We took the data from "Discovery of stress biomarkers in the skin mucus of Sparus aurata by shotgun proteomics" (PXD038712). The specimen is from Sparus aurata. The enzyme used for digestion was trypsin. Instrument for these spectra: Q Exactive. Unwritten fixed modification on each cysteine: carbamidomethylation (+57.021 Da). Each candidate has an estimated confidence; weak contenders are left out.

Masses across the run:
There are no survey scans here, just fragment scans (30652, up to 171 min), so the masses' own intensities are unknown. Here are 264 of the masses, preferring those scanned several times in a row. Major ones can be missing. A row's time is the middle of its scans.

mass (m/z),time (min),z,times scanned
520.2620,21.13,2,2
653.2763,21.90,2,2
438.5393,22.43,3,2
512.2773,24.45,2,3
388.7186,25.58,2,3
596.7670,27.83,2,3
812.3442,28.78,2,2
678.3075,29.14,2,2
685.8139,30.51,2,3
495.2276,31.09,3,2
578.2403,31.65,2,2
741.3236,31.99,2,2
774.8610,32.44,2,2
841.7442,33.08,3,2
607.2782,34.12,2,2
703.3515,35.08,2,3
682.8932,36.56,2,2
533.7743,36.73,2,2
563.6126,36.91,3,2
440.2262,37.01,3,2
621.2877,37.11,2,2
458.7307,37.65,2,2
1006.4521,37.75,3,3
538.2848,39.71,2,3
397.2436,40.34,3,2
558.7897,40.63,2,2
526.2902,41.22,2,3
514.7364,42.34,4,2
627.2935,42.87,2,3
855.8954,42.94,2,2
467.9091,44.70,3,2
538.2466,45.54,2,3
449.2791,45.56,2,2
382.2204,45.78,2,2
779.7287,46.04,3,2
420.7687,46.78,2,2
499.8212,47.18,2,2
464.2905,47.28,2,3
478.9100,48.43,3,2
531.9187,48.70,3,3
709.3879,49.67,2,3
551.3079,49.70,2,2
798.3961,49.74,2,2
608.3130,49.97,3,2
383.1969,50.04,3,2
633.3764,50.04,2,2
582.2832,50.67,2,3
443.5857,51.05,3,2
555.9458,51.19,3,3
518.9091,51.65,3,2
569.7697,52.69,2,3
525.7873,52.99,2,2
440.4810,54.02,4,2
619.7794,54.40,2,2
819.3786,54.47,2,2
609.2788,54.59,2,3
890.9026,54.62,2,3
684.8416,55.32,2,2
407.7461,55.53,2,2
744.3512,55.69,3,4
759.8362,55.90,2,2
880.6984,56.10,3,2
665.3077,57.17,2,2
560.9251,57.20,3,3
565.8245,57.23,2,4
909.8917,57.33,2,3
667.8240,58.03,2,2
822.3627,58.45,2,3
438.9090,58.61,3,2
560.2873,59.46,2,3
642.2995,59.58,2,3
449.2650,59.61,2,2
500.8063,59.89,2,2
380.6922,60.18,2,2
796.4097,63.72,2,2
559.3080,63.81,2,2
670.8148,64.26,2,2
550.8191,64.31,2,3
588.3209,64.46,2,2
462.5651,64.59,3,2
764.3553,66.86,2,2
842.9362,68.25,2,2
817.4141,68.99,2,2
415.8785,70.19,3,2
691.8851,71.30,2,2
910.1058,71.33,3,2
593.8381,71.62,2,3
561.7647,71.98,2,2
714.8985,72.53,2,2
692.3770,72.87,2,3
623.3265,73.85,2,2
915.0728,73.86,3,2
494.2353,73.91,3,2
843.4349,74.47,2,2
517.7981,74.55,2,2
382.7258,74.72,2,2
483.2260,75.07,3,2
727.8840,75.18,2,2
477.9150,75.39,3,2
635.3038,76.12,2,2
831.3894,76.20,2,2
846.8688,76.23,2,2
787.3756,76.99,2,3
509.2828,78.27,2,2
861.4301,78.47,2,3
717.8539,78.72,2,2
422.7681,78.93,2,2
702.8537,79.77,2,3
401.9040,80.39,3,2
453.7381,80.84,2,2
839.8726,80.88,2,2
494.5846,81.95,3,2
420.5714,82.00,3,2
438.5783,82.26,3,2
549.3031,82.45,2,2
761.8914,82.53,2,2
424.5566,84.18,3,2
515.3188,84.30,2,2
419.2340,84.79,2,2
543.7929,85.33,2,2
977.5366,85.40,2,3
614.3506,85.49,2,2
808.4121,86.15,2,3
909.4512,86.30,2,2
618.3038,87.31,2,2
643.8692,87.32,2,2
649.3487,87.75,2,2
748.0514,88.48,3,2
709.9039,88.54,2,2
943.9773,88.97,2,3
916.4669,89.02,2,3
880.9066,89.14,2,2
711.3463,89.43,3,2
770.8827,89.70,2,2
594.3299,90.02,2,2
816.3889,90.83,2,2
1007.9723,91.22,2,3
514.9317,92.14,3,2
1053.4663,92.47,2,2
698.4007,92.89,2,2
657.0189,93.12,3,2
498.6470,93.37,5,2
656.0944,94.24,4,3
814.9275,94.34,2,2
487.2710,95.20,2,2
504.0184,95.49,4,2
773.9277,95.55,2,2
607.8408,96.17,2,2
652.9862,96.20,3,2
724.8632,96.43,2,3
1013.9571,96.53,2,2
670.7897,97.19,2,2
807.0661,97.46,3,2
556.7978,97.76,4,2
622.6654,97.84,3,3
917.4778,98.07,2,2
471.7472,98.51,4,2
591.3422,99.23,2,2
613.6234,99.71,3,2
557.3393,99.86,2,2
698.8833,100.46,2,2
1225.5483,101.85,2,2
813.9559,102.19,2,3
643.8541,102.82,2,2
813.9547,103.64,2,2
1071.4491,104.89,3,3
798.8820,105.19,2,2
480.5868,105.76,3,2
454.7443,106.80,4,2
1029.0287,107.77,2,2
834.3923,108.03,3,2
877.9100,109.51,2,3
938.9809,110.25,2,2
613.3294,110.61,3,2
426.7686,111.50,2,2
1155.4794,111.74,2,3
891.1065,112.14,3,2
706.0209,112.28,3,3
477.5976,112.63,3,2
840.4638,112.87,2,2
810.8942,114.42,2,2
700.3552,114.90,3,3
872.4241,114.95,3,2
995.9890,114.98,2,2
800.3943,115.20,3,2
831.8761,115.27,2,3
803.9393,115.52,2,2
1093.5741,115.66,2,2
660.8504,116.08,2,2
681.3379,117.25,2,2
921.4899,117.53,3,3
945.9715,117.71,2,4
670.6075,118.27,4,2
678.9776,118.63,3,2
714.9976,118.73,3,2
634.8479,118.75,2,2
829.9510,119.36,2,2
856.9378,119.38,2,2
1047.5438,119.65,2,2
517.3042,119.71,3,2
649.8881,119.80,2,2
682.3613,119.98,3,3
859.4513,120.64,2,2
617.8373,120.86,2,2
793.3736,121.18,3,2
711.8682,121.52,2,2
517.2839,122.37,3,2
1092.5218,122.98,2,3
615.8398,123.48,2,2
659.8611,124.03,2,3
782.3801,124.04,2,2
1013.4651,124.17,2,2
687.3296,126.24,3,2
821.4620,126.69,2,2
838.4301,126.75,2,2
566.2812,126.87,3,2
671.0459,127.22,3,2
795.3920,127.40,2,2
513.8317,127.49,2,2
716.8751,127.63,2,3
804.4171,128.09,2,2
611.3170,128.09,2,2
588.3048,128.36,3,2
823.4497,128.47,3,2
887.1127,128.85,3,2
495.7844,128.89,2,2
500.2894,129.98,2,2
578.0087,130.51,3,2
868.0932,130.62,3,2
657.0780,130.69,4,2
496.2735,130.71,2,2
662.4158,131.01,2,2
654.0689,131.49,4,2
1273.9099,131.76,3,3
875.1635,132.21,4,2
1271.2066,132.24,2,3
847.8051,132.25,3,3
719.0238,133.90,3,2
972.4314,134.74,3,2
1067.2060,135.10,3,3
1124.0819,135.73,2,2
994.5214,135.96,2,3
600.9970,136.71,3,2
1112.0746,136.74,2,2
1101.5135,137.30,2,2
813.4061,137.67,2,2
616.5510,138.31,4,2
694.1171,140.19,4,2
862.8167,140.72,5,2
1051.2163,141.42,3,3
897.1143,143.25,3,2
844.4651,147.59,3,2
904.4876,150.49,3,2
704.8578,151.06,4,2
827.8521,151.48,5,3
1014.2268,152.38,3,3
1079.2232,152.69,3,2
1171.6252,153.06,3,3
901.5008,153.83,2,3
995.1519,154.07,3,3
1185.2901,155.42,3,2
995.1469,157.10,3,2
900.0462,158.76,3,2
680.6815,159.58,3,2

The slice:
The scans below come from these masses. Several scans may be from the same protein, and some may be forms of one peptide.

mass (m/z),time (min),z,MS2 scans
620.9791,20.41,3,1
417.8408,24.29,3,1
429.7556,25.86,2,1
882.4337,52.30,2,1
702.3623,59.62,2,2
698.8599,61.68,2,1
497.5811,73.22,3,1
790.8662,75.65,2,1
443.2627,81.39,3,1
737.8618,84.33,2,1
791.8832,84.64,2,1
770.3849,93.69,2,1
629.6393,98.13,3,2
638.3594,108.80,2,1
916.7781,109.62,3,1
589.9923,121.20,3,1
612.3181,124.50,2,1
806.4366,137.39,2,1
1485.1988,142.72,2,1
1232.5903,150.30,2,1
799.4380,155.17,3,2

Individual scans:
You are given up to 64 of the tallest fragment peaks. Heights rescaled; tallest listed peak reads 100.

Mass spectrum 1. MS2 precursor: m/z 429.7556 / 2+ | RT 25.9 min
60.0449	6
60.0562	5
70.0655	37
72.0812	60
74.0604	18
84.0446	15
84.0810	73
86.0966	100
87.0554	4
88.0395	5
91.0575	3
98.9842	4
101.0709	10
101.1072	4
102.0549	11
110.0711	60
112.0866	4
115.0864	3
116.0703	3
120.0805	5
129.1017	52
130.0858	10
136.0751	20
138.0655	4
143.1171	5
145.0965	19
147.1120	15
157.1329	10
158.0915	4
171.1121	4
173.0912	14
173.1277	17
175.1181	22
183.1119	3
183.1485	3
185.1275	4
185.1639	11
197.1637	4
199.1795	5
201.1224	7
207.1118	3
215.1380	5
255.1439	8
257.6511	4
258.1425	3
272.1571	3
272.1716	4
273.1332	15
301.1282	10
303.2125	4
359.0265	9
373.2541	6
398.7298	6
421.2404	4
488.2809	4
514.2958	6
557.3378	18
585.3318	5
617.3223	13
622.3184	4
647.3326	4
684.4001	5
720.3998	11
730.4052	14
Peaks accounted for:
72.0812  imm V
84.0446  imm E-H2O
84.0810  imm K-NH3
86.0966  imm L/I
88.0395  imm D
101.1072  a1
102.0549  imm E
112.0866  imm R-NH3
158.0915  y1-NH3
175.1181  y1
373.2541  y3
421.2404  precursor-NH3(2+)
488.2809  y4
617.3223  y5
730.4052  y6
ID: KLEDVVR
Posterior probability: 0.99
Competing matches: none
Source protein: Malic enzyme (ME1, A0A671WGN2)

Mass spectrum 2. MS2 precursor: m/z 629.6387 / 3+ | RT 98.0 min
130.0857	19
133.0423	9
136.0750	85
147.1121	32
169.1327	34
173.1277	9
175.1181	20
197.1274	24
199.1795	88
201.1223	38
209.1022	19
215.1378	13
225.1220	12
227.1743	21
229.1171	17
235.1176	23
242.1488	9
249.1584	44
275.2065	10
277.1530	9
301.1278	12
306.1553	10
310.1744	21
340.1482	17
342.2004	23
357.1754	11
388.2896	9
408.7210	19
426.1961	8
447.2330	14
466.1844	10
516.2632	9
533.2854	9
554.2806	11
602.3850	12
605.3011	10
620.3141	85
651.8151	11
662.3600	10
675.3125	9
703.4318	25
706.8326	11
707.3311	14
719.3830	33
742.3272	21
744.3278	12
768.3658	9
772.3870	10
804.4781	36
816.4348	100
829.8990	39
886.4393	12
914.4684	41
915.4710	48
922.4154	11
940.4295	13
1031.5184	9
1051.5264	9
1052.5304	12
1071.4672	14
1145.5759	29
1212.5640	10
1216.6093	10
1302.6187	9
Peaks accounted for:
133.0423  imm C(cam)
136.0750  imm Y
175.1181  y1
249.1584  a2
277.1530  b2
306.1553  y2
408.7210  y7(2+)
466.1844  int CPHA
533.2854  y4
620.3141  y5
719.3830  y6
742.3272  b6
816.4348  y7
922.4154  b8-H2O
940.4295  b8
1071.4672  b9
1145.5759  y10
1216.6093  y11
ID: YICPHAPTMPVSLNMR
Posterior probability: 0.99
Competing matches: none
Source protein: Acyl-protein thioesterase 1 (LYPLA1, A0A671TV42)
Further peaks fit a co-eluting peptide: LLDLQSYHPQLEHYK, charge 3, m/z 628.66; its peaks: y1 147.1121, b2 227.1743, y2 310.1744, b3 342.2004, y3 447.2330, y7 914.4684, y8 1051.5264

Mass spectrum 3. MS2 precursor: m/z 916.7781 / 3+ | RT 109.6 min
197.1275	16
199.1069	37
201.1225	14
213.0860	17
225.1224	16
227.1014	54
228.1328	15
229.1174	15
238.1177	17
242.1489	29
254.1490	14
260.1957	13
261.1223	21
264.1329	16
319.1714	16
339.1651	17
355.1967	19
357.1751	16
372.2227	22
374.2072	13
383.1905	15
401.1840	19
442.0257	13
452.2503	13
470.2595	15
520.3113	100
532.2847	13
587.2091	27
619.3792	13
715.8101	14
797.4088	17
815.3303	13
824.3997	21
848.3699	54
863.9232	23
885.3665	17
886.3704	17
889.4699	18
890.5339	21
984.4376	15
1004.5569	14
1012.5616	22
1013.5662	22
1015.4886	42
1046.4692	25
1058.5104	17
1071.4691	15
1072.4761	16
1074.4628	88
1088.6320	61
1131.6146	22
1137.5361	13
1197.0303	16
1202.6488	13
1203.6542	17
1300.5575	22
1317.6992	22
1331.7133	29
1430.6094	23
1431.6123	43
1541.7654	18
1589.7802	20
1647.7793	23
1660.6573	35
Peaks accounted for:
260.1957  y2
357.1751  int PTGT
374.2072  int PYL
470.2595  int PTGTI
520.3113  y4
587.2091  int PEMGGD
619.3792  y5
848.3699  b7
890.5339  y8
1046.4692  a9
1074.4628  b9
1088.6320  y10
1203.6542  y11
1300.5575  b11
1317.6992  y13
1660.6573  b15
ID: YCRPEAAPEPEMGGDPTGTIVPYLK
Posterior probability: 0.90
Competing matches: none
Source protein: Signal transducer and activator of transcription (STAT3, A0A671XUB0)

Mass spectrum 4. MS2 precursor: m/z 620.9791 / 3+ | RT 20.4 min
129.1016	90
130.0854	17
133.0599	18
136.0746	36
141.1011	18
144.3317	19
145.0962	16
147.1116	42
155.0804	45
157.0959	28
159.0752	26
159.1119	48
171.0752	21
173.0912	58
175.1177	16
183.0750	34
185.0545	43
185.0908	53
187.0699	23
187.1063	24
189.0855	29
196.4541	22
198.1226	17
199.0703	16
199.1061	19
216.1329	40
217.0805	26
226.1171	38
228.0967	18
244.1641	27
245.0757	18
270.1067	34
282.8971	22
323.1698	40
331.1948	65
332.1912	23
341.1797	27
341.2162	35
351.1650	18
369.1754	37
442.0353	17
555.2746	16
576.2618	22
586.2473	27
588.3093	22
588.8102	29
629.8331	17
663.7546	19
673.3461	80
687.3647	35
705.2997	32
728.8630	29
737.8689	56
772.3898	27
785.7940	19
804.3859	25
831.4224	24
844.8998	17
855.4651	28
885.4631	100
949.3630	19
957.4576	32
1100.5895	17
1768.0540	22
Peaks accounted for:
129.1016  y1-H2O
130.0854  y1-NH3
147.1116  y1
157.0959  y3-H2O(2+)
173.0912  a2
183.0750  b2-H2O
216.1329  y2-H2O
270.1067  b3-H2O
331.1948  y3
369.1754  b4-H2O
555.2746  int PTPTGT
629.8331  y13(2+)
673.3461  y14(2+)
687.3647  y7
728.8630  y15-H2O(2+)
737.8689  y15(2+)
885.4631  y9
1100.5895  y11
ID: EASVESSASKPTPTGTPSK
Posterior probability: 0.90
Competing matches: none
Source protein: Inhibitor of Bruton tyrosine kinase (IBTK, A0A671WHP0)
Further peaks fit a co-eluting peptide: IANQDADGEDEEEDGQK, charge 3, m/z 621.59; its peaks: y3 332.1912, y5 576.2618, y6 705.2997, y8 949.3630

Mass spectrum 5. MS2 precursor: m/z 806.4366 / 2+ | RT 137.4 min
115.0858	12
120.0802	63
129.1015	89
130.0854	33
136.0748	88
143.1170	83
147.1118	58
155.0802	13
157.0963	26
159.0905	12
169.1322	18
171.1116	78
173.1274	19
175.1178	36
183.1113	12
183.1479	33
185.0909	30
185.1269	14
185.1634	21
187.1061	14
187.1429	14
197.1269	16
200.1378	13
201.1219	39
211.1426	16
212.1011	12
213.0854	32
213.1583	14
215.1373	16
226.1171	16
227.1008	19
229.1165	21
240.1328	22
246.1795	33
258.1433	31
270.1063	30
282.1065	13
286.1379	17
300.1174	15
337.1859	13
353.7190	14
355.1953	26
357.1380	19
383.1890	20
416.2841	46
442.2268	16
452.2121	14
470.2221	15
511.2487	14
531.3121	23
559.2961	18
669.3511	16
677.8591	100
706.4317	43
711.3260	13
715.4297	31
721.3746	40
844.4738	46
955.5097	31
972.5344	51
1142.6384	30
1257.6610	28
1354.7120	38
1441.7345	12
Peaks accounted for:
129.1015  y1-H2O
130.0854  y1-NH3
143.1170  a2
147.1118  y1
157.0963  int SP-CO
171.1116  b2
185.0909  int SP
185.1269  int AI
185.1634  int LV-CO
187.1061  int VS
201.1219  int ID-CO
213.0854  int PD
213.1583  int LV
229.1165  int ID
240.1328  b3-H2O
246.1795  y2
258.1433  b3
270.1063  int PDG
282.1065  int SPD-H2O
286.1379  int DGL
300.1174  int SPD
337.1859  b4-H2O
355.1953  b4
357.1380  int SPDG
383.1890  int PDGL
416.2841  y4
442.2268  a5
452.2121  b5-H2O
470.2221  b5
511.2487  int PDGLQ
531.3121  y5
669.3511  y13-NH3(2+)
677.8591  y13(2+)
715.4297  y7
721.3746  y14(2+)
844.4738  y8
955.5097  y9-NH3
972.5344  y9
1142.6384  y11
1257.6610  y12
1354.7120  y13
1441.7345  y14
ID: AVSPDGLQEAIDGLVK
Posterior probability: 0.99
Competing matches: none
Source protein: Phosphoacetylglucosamine mutase (PGM3, A0A671X0C9)

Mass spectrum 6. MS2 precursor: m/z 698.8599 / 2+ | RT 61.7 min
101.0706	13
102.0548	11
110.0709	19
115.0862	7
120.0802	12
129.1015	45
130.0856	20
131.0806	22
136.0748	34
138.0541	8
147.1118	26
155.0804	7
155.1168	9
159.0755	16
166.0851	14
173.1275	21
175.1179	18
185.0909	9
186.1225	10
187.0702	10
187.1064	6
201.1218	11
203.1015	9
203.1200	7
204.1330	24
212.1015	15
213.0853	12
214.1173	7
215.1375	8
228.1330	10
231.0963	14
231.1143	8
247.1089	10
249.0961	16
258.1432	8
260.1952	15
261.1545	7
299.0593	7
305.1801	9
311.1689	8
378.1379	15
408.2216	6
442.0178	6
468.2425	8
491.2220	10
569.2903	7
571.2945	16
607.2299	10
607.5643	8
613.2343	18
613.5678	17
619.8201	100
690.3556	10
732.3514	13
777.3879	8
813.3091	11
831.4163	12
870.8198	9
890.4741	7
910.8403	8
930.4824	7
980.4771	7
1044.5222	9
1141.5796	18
Peaks accounted for:
129.1015  y1-H2O
130.0856  y1-NH3
131.0806  a2
136.0748  imm Y
147.1118  y1
159.0755  b2
186.1225  y2-H2O
187.1064  y2-NH3
204.1330  y2
212.1015  int PN
214.1173  int NV
228.1330  a3
305.1801  y3
311.1689  int PNV
408.2216  int PPNV
468.2425  y4
569.2903  y5
571.2945  y10(2+)
619.8201  y11(2+)
732.3514  y6
831.4163  y7
930.4824  y8
1044.5222  y9
1141.5796  y10
ID: SAPPNVVYTYTGK
Posterior probability: 0.99
Competing matches: none
Source protein: Cleavage and polyadenylation specificity factor subunit 6 (CPSF6, A0A671VVN9)

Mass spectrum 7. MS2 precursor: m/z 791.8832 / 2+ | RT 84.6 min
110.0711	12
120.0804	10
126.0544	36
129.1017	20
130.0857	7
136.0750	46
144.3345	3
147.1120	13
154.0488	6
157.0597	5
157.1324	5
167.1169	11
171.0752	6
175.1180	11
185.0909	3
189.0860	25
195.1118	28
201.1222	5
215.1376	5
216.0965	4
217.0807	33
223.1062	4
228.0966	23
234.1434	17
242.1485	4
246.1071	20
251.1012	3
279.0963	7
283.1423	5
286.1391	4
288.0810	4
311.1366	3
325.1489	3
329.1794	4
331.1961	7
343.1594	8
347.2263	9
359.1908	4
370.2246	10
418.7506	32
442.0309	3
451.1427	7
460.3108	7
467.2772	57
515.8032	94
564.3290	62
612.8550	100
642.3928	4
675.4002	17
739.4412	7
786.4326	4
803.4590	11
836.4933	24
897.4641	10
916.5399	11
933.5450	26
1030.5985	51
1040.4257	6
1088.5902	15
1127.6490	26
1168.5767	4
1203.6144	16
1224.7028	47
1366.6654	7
Peaks accounted for:
129.1017  y1-H2O
130.0857  y1-NH3
136.0750  imm Y
147.1120  y1
189.0860  a2
217.0807  b2
234.1434  y2
286.1391  int GDL
288.0810  int DGD
329.1794  int LQS
347.2263  y3
451.1427  int YDGD
460.3108  y4
675.4002  y6
786.4326  y7-NH3
803.4590  y7
916.5399  y8
1088.5902  y10
1203.6144  y11
1366.6654  y12
ID: SEYDGDLQSQLLSK
Posterior probability: 0.99
Competing matches: none
Source protein: E3 ubiquitin-protein ligase MYCBP2 (MYCBP2, A0A671UVU0)
Further peaks fit a co-eluting peptide: SSAIPPPPPPPSALVR, charge 2, m/z 791.95; its peaks: y1 175.1180, b3 246.1071, b4 359.1908, y6 642.3928, y7 739.4412, y8 836.4933, y9 933.5450, y10 1030.5985, y11 1127.6490, y12 1224.7028

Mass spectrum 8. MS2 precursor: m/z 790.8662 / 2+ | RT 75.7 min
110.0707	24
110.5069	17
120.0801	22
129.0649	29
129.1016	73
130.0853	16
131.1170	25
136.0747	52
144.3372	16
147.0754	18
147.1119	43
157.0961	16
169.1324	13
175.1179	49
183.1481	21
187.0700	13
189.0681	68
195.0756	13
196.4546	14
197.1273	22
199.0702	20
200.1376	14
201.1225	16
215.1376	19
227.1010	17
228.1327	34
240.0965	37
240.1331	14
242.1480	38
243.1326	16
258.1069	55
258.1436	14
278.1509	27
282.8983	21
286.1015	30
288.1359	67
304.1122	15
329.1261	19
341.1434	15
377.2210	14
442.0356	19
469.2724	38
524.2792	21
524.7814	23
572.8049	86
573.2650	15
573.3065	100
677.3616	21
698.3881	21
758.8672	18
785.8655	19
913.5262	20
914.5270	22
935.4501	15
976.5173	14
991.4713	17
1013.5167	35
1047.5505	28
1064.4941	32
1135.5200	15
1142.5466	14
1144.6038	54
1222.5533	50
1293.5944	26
Peaks accounted for:
129.1016  y1-H2O
130.0853  y1-NH3
147.1119  y1
189.0681  b2
228.1327  int GVA
240.1331  int VAS-H2O
258.1436  int VAS
278.1509  y2
288.1359  b3
377.2210  y3
677.3616  y6
935.4501  y8
1064.4941  y9
1135.5200  y10
1222.5533  y11
1293.5944  y12
ID: MGVASAEEETQAVMK
Posterior probability: 0.99
Competing matches: none
Source protein: E3 ubiquitin-protein ligase MYCBP2 (MYCBP2, A0A671UVU0)

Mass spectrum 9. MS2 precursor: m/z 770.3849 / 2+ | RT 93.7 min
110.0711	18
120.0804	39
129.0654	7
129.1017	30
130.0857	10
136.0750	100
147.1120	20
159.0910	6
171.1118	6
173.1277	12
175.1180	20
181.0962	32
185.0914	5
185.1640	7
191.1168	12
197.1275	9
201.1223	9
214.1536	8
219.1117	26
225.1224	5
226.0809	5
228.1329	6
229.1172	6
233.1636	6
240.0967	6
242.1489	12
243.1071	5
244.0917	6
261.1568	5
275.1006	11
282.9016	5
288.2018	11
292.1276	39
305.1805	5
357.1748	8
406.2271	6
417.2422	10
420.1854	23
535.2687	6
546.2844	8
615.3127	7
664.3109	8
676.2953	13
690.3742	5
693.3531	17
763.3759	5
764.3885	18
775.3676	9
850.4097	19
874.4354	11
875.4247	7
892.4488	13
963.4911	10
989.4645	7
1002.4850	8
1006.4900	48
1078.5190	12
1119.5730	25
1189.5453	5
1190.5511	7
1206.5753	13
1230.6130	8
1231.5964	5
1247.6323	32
Peaks accounted for:
120.0804  imm F
136.0750  imm Y
175.1180  y1
226.0809  int GGE-H2O
228.1329  int GLG
244.0917  int GGE
676.2953  y7
775.3676  y8
874.4354  y9
1002.4850  y10
1189.5453  y12-NH3
1190.5511  y12-NH3+i
1206.5753  y12
ID: YGLGFQVVGGENSGR
Posterior probability: 0.90
Competing matches: none
Source protein: Protein tyrosine phosphatase non-receptor type 13 (PTPN13, A0A671VDI0)
Further peaks fit a co-eluting peptide: YQQINQAFEELR, charge 2, m/z 769.88; its peaks: y2 288.2018, b2 292.1276, y3 417.2422, b3 420.1854, y4 546.2844, y5 693.3531, y6 764.3885, y7 892.4488, y8 1006.4900, y9 1119.5730, y10 1247.6323

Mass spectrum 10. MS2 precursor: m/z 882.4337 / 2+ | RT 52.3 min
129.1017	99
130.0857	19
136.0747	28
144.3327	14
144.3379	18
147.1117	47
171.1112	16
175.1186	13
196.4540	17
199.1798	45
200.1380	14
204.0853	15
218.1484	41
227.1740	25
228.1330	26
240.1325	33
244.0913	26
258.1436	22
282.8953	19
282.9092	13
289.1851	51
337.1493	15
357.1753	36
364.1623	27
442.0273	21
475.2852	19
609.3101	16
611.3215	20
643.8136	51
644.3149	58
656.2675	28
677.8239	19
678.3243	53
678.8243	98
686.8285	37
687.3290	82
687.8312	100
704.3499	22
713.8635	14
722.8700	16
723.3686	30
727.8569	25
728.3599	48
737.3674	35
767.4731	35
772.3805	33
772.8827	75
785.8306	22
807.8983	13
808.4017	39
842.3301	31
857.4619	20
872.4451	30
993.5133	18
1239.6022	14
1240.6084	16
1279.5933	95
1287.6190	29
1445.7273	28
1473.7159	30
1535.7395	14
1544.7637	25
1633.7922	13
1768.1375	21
Peaks accounted for:
129.1017  y1-H2O
130.0857  y1-NH3
136.0747  imm Y
147.1117  y1
200.1380  a2
228.1330  b2
357.1753  b3
364.1623  y3
656.2675  y5
704.3499  y12(2+)
842.3301  y7
1279.5933  y11
ID: INEKPQVIADYECGK
Posterior probability: 0.99
Competing matches: none
Source protein: Endothelial differentiation-related factor 1 (EDF1, A0A671VDY7)

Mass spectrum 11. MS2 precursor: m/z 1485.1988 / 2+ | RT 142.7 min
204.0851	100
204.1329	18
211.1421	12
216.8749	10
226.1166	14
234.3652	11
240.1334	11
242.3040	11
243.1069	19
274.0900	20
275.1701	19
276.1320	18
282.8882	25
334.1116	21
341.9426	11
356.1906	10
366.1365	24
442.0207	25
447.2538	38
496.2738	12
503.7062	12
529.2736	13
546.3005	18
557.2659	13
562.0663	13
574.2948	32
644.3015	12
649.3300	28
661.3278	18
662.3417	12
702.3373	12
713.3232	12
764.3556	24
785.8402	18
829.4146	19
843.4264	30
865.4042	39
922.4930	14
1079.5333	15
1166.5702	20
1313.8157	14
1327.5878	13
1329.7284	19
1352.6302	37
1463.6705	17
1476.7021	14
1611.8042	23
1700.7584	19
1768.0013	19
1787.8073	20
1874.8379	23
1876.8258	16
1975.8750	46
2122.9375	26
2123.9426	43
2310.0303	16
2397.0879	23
Peaks accounted for:
204.1329  y2
243.1069  int QN
275.1701  y3
276.1320  int FQ
356.1906  int QNL
447.2538  y5
546.3005  a5
557.2659  b5-NH3
574.2948  b5
644.3015  b6-NH3
649.3300  y7
661.3278  b6
764.3556  y8
829.4146  b8-H2O
865.4042  y9
1079.5333  y11
1166.5702  y12
1352.6302  y14
1463.6705  y15-NH3
1700.7584  y17
1787.8073  y18
1874.8379  y19
1975.8750  y20
2122.9375  y21
2123.9426  y21+i
ID: AFQNLSSVFTSSGYQGESTLTDAMTAAGK
Posterior probability: 0.99
Competing matches: none
Source protein: Sorting nexin (SNX9, A0A671Y6U7)

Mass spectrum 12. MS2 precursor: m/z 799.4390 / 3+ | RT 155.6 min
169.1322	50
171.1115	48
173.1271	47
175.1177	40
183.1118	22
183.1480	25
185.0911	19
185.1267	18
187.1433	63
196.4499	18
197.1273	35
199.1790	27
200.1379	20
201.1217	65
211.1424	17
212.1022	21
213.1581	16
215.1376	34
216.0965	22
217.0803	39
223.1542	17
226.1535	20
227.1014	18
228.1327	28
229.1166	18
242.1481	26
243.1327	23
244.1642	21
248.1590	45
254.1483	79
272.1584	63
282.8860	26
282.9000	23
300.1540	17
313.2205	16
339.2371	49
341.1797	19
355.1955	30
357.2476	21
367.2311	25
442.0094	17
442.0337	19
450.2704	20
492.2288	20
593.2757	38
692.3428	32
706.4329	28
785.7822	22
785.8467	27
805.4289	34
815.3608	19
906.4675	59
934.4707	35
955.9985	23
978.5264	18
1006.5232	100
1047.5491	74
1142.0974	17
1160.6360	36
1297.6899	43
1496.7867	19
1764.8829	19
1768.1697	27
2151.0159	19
Peaks accounted for:
171.1115  b2
173.1271  int TV-CO
183.1118  int TV-H2O
187.1433  int TI-CO
197.1273  int TI-H2O
201.1217  int TV
213.1581  int LV
215.1376  int TI
217.0803  int SE
229.1166  int EV
243.1327  int LE
244.1642  a3
248.1590  y2
254.1483  b3-H2O
272.1584  b3
300.1540  int EVA
367.2311  b4-H2O
492.2288  y4
593.2757  y5
692.3428  y6
805.4289  y7
906.4675  y16(2+)
934.4707  y8
955.9985  y17(2+)
1006.5232  y18(2+)
1047.5491  y9
1142.0974  y21(2+)
1160.6360  y10
1297.6899  y11
1496.7867  y13
ID: LGTITVSEVAQHILELVTDETK
Posterior probability: 0.99
Competing matches: none
Source protein: 15-hydroxyprostaglandin dehydrogenase [NAD(+)] (zgc:56585, A0A671YDM0)

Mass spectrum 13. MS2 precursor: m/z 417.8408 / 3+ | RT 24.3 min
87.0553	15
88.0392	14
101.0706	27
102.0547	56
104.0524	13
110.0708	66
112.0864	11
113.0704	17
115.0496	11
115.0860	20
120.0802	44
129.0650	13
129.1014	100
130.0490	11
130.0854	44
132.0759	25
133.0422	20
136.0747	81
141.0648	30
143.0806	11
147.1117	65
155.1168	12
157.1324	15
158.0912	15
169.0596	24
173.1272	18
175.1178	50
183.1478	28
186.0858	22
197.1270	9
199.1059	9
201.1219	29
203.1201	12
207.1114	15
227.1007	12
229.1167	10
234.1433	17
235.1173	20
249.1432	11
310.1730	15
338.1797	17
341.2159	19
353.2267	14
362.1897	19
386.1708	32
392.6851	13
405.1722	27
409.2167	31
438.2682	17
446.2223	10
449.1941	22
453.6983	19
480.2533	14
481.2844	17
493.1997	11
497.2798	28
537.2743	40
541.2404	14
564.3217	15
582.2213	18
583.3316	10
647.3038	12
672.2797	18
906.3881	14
Peaks accounted for:
87.0553  imm N
104.0524  imm M
110.0708  imm H
129.1014  y1-H2O
130.0854  y1-NH3
133.0422  imm C(cam)
136.0747  imm Y
147.1117  y1
158.0912  a2
169.0596  b2-NH3
186.0858  b2
310.1730  y2
405.1722  y6(2+)
453.6983  y7(2+)
541.2404  y4
582.2213  y9-NH3(2+)
672.2797  y5
906.3881  y7
ID: ANCPHMCAYK
Posterior probability: 0.99
Competing matches: none
Source protein: Phosphatidylinositol transfer protein alpha isoform (PITPNA, A0A671Y4W1)
Further peaks fit a co-eluting peptide: RPVAGTEGAAYR, charge 3, m/z 416.55; its peaks: y1 175.1178, y2 338.1797, b3 353.2267, y3 409.2167, y4 480.2533, b5 481.2844, y5 537.2743

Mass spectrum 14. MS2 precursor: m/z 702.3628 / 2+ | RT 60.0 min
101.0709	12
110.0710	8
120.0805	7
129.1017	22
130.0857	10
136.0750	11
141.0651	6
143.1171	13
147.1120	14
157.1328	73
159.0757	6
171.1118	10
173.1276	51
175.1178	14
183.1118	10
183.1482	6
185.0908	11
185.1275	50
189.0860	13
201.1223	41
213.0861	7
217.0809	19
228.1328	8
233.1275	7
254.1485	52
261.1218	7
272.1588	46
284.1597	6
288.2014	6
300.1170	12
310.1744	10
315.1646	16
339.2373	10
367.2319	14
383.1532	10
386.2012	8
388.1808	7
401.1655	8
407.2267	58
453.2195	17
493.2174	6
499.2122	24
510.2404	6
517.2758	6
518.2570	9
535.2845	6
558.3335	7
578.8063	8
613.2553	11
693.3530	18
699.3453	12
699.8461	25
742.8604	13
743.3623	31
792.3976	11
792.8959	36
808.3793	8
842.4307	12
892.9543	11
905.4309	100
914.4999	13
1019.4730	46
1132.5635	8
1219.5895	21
Peaks accounted for:
101.0709  imm Q
129.1017  y1-H2O
130.0857  y1-NH3
136.0750  imm Y
141.0651  int SA-H2O
147.1120  y1
157.1328  a2
159.0757  int SA
173.1276  int IS-CO
183.1118  int IS-H2O
185.0908  int PD-CO
185.1275  b2
201.1223  int IS
213.0861  int PD
228.1328  int IN
233.1275  int PY-CO
254.1485  b3-H2O
261.1218  int PY
272.1588  b3
300.1170  int PDS
310.1744  y2
315.1646  int SIN
367.2319  b4-H2O
407.2267  y3
453.2195  y8(2+)
499.2122  int PDSAQ
510.2404  y9(2+)
517.2758  y4-H2O
518.2570  y4-NH3
535.2845  y4
693.3530  y6
808.3793  y7
905.4309  y8
1019.4730  y9
1132.5635  y10
1219.5895  y11
ID: AISINPDSAQPYK
Posterior probability: 0.99
Competing matches: none
Source protein: ST13 Hsp70 interacting protein (st13, A0A671VZB6)

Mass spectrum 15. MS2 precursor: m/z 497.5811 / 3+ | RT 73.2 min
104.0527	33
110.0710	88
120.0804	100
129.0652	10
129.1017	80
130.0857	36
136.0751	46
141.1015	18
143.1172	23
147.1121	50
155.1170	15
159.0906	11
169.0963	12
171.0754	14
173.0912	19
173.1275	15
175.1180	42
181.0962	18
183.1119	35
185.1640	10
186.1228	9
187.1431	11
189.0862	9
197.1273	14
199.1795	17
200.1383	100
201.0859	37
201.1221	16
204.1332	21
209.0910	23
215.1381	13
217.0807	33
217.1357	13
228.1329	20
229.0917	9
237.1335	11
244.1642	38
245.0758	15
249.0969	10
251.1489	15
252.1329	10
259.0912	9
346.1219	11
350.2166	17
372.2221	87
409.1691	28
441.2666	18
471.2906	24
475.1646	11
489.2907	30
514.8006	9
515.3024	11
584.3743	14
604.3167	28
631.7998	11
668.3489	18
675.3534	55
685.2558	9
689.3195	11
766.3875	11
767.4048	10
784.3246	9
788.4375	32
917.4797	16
Peaks accounted for:
159.0906  imm W
175.1180  y1
200.1383  a2
228.1329  b2
346.1219  int TDE
475.1646  int TDEE
489.2907  y3
604.3167  y4
631.7998  y10(2+)
675.3534  y5
788.4375  y6
917.4797  y7
ID: NLTDEELADWKR picked at isotope +1
Posterior probability: 0.99
Competing matches: none
Source protein: Signal transducer and activator of transcription (STAT3, A0A671XUB0)

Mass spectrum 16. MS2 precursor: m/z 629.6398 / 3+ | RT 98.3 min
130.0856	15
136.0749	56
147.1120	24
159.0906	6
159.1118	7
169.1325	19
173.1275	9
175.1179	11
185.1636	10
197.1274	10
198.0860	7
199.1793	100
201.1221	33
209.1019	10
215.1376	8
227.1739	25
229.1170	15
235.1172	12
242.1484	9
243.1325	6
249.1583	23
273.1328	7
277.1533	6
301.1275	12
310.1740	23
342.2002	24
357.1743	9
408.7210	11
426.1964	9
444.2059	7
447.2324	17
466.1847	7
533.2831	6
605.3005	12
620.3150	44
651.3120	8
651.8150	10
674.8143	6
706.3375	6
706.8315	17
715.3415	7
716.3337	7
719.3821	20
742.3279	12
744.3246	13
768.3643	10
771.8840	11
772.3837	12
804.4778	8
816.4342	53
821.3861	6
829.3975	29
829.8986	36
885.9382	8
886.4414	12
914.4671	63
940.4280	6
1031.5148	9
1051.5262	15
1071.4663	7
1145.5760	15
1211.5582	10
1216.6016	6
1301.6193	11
Same precursor as scan 2 and at about the same time. Recurring here: scan 2's y1, y4, y5, y6, y7, y7(2+), y10 and y11.
Peaks accounted for:
136.0749  imm Y
175.1179  y1
249.1583  a2
277.1533  b2
408.7210  y7(2+)
466.1847  int CPHA
533.2831  y4
620.3150  y5
719.3821  y6
742.3279  b6
816.4342  y7
940.4280  b8
1071.4663  b9
1145.5760  y10
1216.6016  y11
ID: YICPHAPTMPVSLNMR
Posterior probability: 0.99
Competing matches: none
Source protein: Acyl-protein thioesterase 1 (LYPLA1, A0A671TV42)

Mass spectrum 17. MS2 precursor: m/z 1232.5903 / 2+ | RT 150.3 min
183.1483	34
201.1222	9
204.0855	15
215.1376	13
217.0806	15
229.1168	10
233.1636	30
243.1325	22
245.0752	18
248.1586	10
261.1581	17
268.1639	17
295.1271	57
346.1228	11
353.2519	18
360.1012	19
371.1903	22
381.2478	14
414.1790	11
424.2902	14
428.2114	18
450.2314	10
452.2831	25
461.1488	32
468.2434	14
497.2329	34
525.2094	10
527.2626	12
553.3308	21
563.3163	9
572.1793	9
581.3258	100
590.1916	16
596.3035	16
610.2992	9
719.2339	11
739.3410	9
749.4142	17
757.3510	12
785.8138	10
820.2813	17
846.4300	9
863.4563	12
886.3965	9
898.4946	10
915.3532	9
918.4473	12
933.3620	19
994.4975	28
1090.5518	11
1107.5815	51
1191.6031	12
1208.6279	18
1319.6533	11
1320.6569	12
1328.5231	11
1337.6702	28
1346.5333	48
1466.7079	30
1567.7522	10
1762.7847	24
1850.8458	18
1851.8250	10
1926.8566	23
Peaks accounted for:
268.1639  b3
295.1271  y2
346.1228  int ETD
353.2519  a4
360.1012  int DED
381.2478  b4
424.2902  a5
452.2831  b5
461.1488  int TDED
553.3308  a6
563.3163  b6-H2O
581.3258  b6
749.4142  b8
846.4300  b9-NH3
863.4563  b9
ID: LGPIAEPANM(ox)LTEETDEDLLFE picked at isotope +1
Posterior probability: 0.90
Competing matches: none
Source protein: V-type proton ATPase subunit D (ATP6V1D, A0A671UAG9)

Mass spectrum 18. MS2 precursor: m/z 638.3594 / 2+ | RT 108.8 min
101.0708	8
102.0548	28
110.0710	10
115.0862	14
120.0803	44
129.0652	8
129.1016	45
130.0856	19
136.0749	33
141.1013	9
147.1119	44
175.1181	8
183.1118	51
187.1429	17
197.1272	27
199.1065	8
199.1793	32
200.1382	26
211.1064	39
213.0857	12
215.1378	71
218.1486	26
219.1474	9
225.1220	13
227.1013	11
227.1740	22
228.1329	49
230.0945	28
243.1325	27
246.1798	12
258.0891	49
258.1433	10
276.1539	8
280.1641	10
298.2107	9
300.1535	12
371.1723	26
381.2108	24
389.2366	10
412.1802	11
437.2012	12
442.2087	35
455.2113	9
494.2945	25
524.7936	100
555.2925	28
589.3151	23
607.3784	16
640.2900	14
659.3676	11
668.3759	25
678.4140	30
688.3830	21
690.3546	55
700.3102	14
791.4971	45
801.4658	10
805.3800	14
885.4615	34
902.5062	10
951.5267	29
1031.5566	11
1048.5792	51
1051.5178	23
Peaks accounted for:
129.1016  y1-H2O
130.0856  y1-NH3
136.0749  imm Y
147.1119  y1
200.1382  a2
211.1064  b2-NH3
218.1486  y2
228.1329  b2
298.2107  int LAI
371.1723  int PCL
381.2108  y3
442.2087  int PCLA
494.2945  y4
524.7936  y9(2+)
555.2925  int PCLAI
607.3784  y5
668.3759  int PCLAIL
678.4140  y6
791.4971  y7
951.5267  y8
1031.5566  y9-NH3
1048.5792  y9
ID: LNPCLAILYAK
Posterior probability: 0.99
Competing matches: none
Source protein: ST13 Hsp70 interacting protein (st13, A0A671VZB6)

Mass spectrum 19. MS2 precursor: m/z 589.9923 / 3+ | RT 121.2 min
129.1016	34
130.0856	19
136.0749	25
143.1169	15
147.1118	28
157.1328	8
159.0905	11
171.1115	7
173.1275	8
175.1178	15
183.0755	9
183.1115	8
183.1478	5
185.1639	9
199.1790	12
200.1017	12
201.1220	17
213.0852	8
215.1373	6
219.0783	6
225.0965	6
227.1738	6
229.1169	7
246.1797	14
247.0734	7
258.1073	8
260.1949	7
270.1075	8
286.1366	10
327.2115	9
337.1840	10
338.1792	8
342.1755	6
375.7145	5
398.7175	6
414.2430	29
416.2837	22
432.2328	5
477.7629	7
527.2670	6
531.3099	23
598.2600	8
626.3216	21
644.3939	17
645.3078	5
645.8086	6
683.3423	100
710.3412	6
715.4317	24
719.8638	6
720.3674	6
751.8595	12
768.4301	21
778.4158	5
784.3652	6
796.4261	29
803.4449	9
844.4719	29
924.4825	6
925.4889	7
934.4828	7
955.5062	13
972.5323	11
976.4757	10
Relative to scan 5, the neutral mass is about 156.10 Da heavier. The peaks in common include that scan's y1, y2, y4, y5, y7, y8 and y9. Shifted by that mass: scan 5's b2 to 327.2115 (b3 here), b3 to 414.2430 (b4 here), b5 to 626.3216 (b6 here).
Peaks accounted for:
129.1016  y1-H2O
130.0856  y1-NH3
143.1169  int AV-CO
147.1118  y1
171.1115  int AV
201.1220  int ID-CO
213.0852  int PD
229.1169  int ID
246.1797  y2
258.1073  int QE
270.1075  int PDG
286.1366  int DGL
327.2115  b3
342.1755  b7(2+)
398.7175  b8(2+)
414.2430  b4
416.2837  y4
477.7629  y9-H2O(2+)
527.2670  b10(2+)
531.3099  y5
626.3216  b6
644.3939  y6
683.3423  b7
715.4317  y7
768.4301  a8
778.4158  b8-H2O
796.4261  b8
844.4719  y8
924.4825  b9
925.4889  b9+i
955.5062  y9-NH3
972.5323  y9
ID: RAVSPDGLQEAIDGLVK
Posterior probability: 0.99
Competing matches: none
Source protein: Phosphoacetylglucosamine mutase (PGM3, A0A671X0C9)

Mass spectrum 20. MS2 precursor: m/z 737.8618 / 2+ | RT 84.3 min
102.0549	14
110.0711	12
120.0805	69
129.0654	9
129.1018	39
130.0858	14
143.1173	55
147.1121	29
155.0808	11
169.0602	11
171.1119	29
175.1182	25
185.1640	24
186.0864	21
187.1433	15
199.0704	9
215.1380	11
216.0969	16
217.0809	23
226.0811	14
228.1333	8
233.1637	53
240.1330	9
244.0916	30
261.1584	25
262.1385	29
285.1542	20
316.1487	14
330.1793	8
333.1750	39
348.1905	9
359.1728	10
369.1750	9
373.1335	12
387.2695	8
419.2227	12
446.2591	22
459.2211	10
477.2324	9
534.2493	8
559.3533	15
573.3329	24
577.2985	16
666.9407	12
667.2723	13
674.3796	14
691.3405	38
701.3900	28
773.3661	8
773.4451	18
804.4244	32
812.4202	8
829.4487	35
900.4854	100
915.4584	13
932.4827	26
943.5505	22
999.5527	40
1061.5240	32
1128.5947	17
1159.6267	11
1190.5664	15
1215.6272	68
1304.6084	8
Peaks accounted for:
102.0549  imm E
129.1018  y1-H2O
130.0858  y1-NH3
143.1173  a2
147.1121  y1
171.1119  b2
262.1385  y2
285.1542  b3
316.1487  y3-NH3
333.1750  y3
359.1728  int LNM
373.1335  int NEE
446.2591  y4
577.2985  y5
691.3405  y6
804.4244  y7
915.4584  y8-NH3
932.4827  y8
1061.5240  y9
1190.5664  y10
1304.6084  y11
ID: GLNEEQLNMLADK
Posterior probability: 0.99
Competing matches: none
Source protein: Signal transducer and activator of transcription (STAT1, A0A671XHP9)
Further peaks fit a co-eluting peptide: GQESEGLVDASIIR, charge 2, m/z 737.38; its peaks: y1 175.1182, b2 186.0864, y5 559.3533, y6 674.3796, y7 773.4451, y9 943.5505, y11 1159.6267

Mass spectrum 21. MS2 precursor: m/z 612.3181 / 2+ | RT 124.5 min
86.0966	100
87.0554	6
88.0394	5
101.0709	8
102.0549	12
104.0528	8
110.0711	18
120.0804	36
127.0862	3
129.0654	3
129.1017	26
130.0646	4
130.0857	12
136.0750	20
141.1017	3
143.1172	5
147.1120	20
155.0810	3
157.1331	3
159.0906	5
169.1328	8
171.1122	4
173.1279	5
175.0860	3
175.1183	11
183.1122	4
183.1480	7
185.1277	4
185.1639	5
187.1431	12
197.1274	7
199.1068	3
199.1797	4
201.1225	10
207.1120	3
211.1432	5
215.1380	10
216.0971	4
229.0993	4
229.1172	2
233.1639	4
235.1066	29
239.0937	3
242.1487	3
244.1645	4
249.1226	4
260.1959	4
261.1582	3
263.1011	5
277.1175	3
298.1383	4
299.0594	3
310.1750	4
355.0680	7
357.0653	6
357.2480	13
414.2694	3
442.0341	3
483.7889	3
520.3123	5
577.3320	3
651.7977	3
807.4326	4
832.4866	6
Peaks accounted for:
86.0966  imm L/I
88.0394  a1
101.0709  imm Q
102.0549  imm E
120.0804  imm F
129.1017  y1-H2O
130.0857  y1-NH3
147.1120  y1
183.1480  int LP-CO
211.1432  int LP
216.0971  int SQ
235.1066  a2
242.1487  int QL
249.1226  int FE-CO
260.1959  y2
263.1011  b2
277.1175  int FE
357.2480  y3
832.4866  y7
ID: DFEFSQLPLK
Posterior probability: 0.99
Competing matches: none
Source protein: Signal recognition particle receptor subunit beta (srprb, A0A671VLV8)

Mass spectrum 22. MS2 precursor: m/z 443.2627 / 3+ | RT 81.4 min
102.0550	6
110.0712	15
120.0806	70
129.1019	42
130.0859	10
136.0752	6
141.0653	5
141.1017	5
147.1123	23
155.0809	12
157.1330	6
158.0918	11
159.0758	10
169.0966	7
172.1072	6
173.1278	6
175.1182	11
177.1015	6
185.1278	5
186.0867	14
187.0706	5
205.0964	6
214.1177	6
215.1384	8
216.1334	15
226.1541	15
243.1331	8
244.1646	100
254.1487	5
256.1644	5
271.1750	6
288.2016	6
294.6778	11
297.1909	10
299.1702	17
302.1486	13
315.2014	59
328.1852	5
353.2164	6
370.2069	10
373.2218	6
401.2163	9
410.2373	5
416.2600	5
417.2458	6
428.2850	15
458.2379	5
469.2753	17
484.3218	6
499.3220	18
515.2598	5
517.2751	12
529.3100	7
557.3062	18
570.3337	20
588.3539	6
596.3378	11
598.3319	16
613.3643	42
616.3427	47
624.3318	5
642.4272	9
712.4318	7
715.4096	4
Peaks accounted for:
120.0806  imm F
129.1019  y1-H2O
130.0859  y1-NH3
141.1017  int AP-CO
147.1123  y1
155.0809  int PG
157.1330  int AI-CO
158.0918  int NA-CO
169.0966  int AP
177.1015  int GF-CO
185.1278  int AI
186.0867  int NA
205.0964  int GF
214.1177  int VN
216.1334  b2
226.1541  y2-H2O
244.1646  y2
254.1487  int VPG
256.1644  int AIA
297.1909  b3-H2O
299.1702  int NAI
302.1486  int PGF
315.2014  b3
353.2164  int AIAP
370.2069  int NAIA
401.2163  int VPGF
428.2850  y4
469.2753  b5
499.3220  y5
515.2598  int PGFVN
596.3378  y6-NH3
598.3319  b6-H2O
613.3643  y6
616.3427  b6
712.4318  y7
715.4096  b7
ID: SKVPGFVNAIAPK
Posterior probability: 0.99
Competing matches: none
Source protein: Phosphatidylinositol transfer protein alpha isoform (PITPNA, A0A671Y4W1)

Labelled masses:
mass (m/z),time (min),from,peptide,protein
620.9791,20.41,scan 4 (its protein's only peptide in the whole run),EASVESSASKPTPTGTPSK,IBTK (rests on one peptide)
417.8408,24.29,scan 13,ANCPHMCAYK,PITPNA
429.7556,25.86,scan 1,KLEDVVR,ME1
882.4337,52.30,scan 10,INEKPQVIADYECGK,EDF1
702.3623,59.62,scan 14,AISINPDSAQPYK,st13
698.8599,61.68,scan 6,SAPPNVVYTYTGK,CPSF6
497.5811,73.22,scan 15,NLTDEELADWKR picked at isotope +1,STAT3
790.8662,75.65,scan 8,MGVASAEEETQAVMK,MYCBP2
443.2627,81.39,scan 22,SKVPGFVNAIAPK,PITPNA
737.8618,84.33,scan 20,GLNEEQLNMLADK,STAT1
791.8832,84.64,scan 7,SEYDGDLQSQLLSK,MYCBP2
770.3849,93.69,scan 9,YGLGFQVVGGENSGR,PTPN13
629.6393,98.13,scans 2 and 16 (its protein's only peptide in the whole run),YICPHAPTMPVSLNMR,LYPLA1 (rests on one peptide)
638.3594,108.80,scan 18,LNPCLAILYAK,st13
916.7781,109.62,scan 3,YCRPEAAPEPEMGGDPTGTIVPYLK,STAT3
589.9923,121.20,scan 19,RAVSPDGLQEAIDGLVK,PGM3
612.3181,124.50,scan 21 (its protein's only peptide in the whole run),DFEFSQLPLK,srprb (rests on one peptide)
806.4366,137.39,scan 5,AVSPDGLQEAIDGLVK,PGM3
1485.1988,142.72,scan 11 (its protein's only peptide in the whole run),AFQNLSSVFTSSGYQGESTLTDAMTAAGK,SNX9 (rests on one peptide)
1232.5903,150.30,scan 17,LGPIAEPANM(ox)LTEETDEDLLFE picked at isotope +1,ATP6V1D
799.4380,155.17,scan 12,LGTITVSEVAQHILELVTDETK,15-hydroxyprostaglandin dehydrogenase [NAD(+)] (A0A671YDM0)

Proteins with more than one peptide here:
- Scans 3 and 15: 2 peptides of Signal transducer and activator of transcription (STAT3, A0A671XUB0). These scans cover residues 235-246 and 687-711 of its 784 residues.
- Scans 5 and 19: 2 peptides of Phosphoacetylglucosamine mutase (PGM3, A0A671X0C9). These scans cover residues 474-490 of its 546 residues.
- Scans 7 and 8: 2 peptides of E3 ubiquitin-protein ligase MYCBP2 (MYCBP2, A0A671UVU0). These scans cover residues 1200-1214 and 1877-1890 of its 4588 residues.
- Scans 13 and 22: 2 peptides of Phosphatidylinositol transfer protein alpha isoform (PITPNA, A0A671Y4W1). These scans cover residues 71-83 and 181-190 of its 273 residues.
- Scans 14 and 18: 2 peptides of ST13 Hsp70 interacting protein (st13, A0A671VZB6). These scans cover residues 148-158 and 179-191 of its 366 residues.